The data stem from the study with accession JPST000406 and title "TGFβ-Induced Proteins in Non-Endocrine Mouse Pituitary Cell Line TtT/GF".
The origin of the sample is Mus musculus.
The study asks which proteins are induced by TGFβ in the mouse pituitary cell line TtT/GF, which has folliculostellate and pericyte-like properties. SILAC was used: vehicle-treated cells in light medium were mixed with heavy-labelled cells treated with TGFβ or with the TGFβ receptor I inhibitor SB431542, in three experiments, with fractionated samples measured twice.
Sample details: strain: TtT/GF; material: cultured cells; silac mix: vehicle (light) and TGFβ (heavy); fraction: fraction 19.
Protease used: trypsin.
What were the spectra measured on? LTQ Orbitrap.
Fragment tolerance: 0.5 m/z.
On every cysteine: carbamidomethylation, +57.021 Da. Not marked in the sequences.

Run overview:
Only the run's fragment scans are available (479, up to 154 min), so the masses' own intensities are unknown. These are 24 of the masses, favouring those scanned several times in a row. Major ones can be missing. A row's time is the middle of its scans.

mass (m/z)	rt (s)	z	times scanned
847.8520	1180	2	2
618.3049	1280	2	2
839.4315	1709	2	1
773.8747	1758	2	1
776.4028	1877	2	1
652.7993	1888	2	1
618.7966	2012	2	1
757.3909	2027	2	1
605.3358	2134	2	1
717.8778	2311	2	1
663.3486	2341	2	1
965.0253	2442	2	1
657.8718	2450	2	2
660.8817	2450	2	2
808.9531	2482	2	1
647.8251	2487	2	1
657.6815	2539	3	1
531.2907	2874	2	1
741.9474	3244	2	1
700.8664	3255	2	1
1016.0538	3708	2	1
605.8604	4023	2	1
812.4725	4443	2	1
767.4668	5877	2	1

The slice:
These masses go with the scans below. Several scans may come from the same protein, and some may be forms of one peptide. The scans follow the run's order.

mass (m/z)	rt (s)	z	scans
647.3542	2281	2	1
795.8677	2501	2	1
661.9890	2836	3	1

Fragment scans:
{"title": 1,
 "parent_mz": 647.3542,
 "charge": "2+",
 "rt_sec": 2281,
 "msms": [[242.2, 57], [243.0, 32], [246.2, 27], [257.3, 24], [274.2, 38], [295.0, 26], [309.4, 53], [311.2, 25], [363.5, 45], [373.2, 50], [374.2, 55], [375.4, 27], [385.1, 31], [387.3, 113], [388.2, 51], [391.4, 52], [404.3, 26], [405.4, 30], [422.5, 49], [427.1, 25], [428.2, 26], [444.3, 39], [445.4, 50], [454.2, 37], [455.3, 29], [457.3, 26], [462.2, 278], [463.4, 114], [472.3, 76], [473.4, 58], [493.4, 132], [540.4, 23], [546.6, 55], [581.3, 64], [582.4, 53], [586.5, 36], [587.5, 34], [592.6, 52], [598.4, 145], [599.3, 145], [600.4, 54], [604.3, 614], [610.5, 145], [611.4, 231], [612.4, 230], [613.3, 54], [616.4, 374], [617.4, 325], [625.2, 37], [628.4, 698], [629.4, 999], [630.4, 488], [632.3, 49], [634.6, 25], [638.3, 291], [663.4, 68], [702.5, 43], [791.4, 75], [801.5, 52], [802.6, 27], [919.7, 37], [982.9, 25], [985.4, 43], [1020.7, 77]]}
Best candidate: CLTQQAVALQR[Label:13C(6)]
Match probability: 0.90
Marked peaks: a2+ at 246.2; b2+ at 274.2; y2+ at 309.4; y3-H2O+ at 404.3; y3+ at 422.5; y4+ at 493.4; parent-H2O++ at 638.3; y6+ at 663.4; b6+ at 702.5; y7+ at 791.4; b7+ at 801.5; b7+ 13C at 802.6; b9+ at 985.4; y9+ at 1020.7

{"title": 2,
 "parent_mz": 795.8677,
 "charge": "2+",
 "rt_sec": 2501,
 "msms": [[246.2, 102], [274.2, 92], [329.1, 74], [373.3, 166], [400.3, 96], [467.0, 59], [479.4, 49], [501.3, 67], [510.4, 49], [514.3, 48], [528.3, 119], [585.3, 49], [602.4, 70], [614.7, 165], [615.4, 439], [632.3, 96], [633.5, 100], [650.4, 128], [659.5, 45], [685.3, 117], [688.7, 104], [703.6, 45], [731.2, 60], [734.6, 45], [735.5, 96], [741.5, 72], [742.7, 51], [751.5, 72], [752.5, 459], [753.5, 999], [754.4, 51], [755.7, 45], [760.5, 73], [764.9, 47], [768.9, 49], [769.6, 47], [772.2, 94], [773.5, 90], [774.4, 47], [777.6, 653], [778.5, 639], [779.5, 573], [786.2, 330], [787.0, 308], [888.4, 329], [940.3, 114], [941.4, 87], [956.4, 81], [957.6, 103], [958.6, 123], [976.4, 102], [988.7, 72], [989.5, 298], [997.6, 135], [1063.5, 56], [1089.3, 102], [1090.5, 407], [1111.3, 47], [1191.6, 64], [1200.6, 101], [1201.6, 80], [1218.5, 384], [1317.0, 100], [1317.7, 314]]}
Best candidate: CIVQTTSWSQCSK[Label:13C(6)]
Match probability: 0.99
Marked peaks: a2+ at 246.2; b2+ at 274.2; b3+ at 373.3; y3+ at 400.3; b4+ at 501.3; y4-H2O+ at 510.4; y4+ at 528.3; b5-NH3+ at 585.3; b5+ at 602.4; y5+ at 615.4; y11-H2O++ at 650.4; y11++ at 659.5; b6-H2O+ at 685.3; b6+ at 703.6; y7+ at 888.4; b8-H2O+ at 958.6; b8+ at 976.4; y8+ at 989.5; b9+ at 1063.5; y9+ at 1090.5; b10+ at 1191.6; y10-H2O+ at 1200.6; y10+ at 1218.5; y11+ at 1317.7

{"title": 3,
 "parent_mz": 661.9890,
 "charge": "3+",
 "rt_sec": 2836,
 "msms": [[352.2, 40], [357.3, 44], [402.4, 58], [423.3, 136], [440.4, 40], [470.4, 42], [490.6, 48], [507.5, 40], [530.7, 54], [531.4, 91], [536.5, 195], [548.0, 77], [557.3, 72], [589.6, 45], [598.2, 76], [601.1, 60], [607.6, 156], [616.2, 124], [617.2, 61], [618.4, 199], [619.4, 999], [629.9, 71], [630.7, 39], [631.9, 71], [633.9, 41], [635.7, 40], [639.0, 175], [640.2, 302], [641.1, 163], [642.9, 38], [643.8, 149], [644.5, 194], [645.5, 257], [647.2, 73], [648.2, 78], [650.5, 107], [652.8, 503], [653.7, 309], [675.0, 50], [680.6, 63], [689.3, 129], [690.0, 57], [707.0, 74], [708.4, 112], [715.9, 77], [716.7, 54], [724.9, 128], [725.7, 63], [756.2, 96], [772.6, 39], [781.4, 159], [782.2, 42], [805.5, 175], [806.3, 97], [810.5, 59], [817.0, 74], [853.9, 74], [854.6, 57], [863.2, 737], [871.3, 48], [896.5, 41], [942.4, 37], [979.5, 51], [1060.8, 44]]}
Best candidate: CVDVR[Label:13C(6)]PGYCYTALANGR[Label:13C(6)]
Match probability: 0.99
Marked peaks: y3+ at 352.2; y4+ at 423.3; y5+ at 536.5; y6+ at 607.6; b5-H2O+ at 618.4; b5-NH3+ at 619.4; b10++ at 639.0; y12++ at 675.0; b11++ at 689.3; y7+ at 708.4; b12++ at 724.9; y13++ at 756.2; b13++ at 781.4; y14++ at 805.5; b14++ at 817.0; y15++ at 863.2

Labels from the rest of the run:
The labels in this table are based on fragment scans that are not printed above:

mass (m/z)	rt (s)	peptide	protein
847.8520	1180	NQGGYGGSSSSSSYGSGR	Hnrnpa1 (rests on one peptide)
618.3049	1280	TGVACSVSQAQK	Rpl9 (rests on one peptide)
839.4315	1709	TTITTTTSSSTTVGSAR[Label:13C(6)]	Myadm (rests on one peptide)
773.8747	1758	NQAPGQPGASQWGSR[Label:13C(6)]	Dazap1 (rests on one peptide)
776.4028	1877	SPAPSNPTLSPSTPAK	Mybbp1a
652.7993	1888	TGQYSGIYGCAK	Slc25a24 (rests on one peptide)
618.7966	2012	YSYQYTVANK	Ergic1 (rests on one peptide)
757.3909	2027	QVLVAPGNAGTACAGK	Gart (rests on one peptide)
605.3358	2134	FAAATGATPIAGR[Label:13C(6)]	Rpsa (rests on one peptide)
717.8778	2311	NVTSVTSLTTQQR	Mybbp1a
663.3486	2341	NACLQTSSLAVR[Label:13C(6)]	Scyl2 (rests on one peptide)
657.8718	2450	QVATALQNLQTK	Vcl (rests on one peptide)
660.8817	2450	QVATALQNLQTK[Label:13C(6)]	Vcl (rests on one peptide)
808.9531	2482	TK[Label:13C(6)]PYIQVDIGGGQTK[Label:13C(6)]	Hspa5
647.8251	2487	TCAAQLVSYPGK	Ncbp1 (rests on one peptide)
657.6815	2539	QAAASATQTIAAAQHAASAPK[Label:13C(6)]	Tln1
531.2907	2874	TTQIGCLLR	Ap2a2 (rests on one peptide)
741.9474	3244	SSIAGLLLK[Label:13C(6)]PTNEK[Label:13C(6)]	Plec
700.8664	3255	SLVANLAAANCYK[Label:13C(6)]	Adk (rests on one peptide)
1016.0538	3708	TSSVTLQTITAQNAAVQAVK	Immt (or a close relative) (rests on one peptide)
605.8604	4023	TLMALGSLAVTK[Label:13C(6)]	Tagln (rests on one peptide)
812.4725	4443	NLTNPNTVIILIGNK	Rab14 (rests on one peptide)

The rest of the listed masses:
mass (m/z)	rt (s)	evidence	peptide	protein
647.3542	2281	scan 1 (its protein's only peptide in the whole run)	CLTQQAVALQR[Label:13C(6)]	Cluh (rests on one peptide)
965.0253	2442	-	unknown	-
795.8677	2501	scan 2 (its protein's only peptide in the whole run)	CIVQTTSWSQCSK[Label:13C(6)]	Ccn1 (rests on one peptide)
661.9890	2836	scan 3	CVDVR[Label:13C(6)]PGYCYTALANGR[Label:13C(6)]	Fbn1
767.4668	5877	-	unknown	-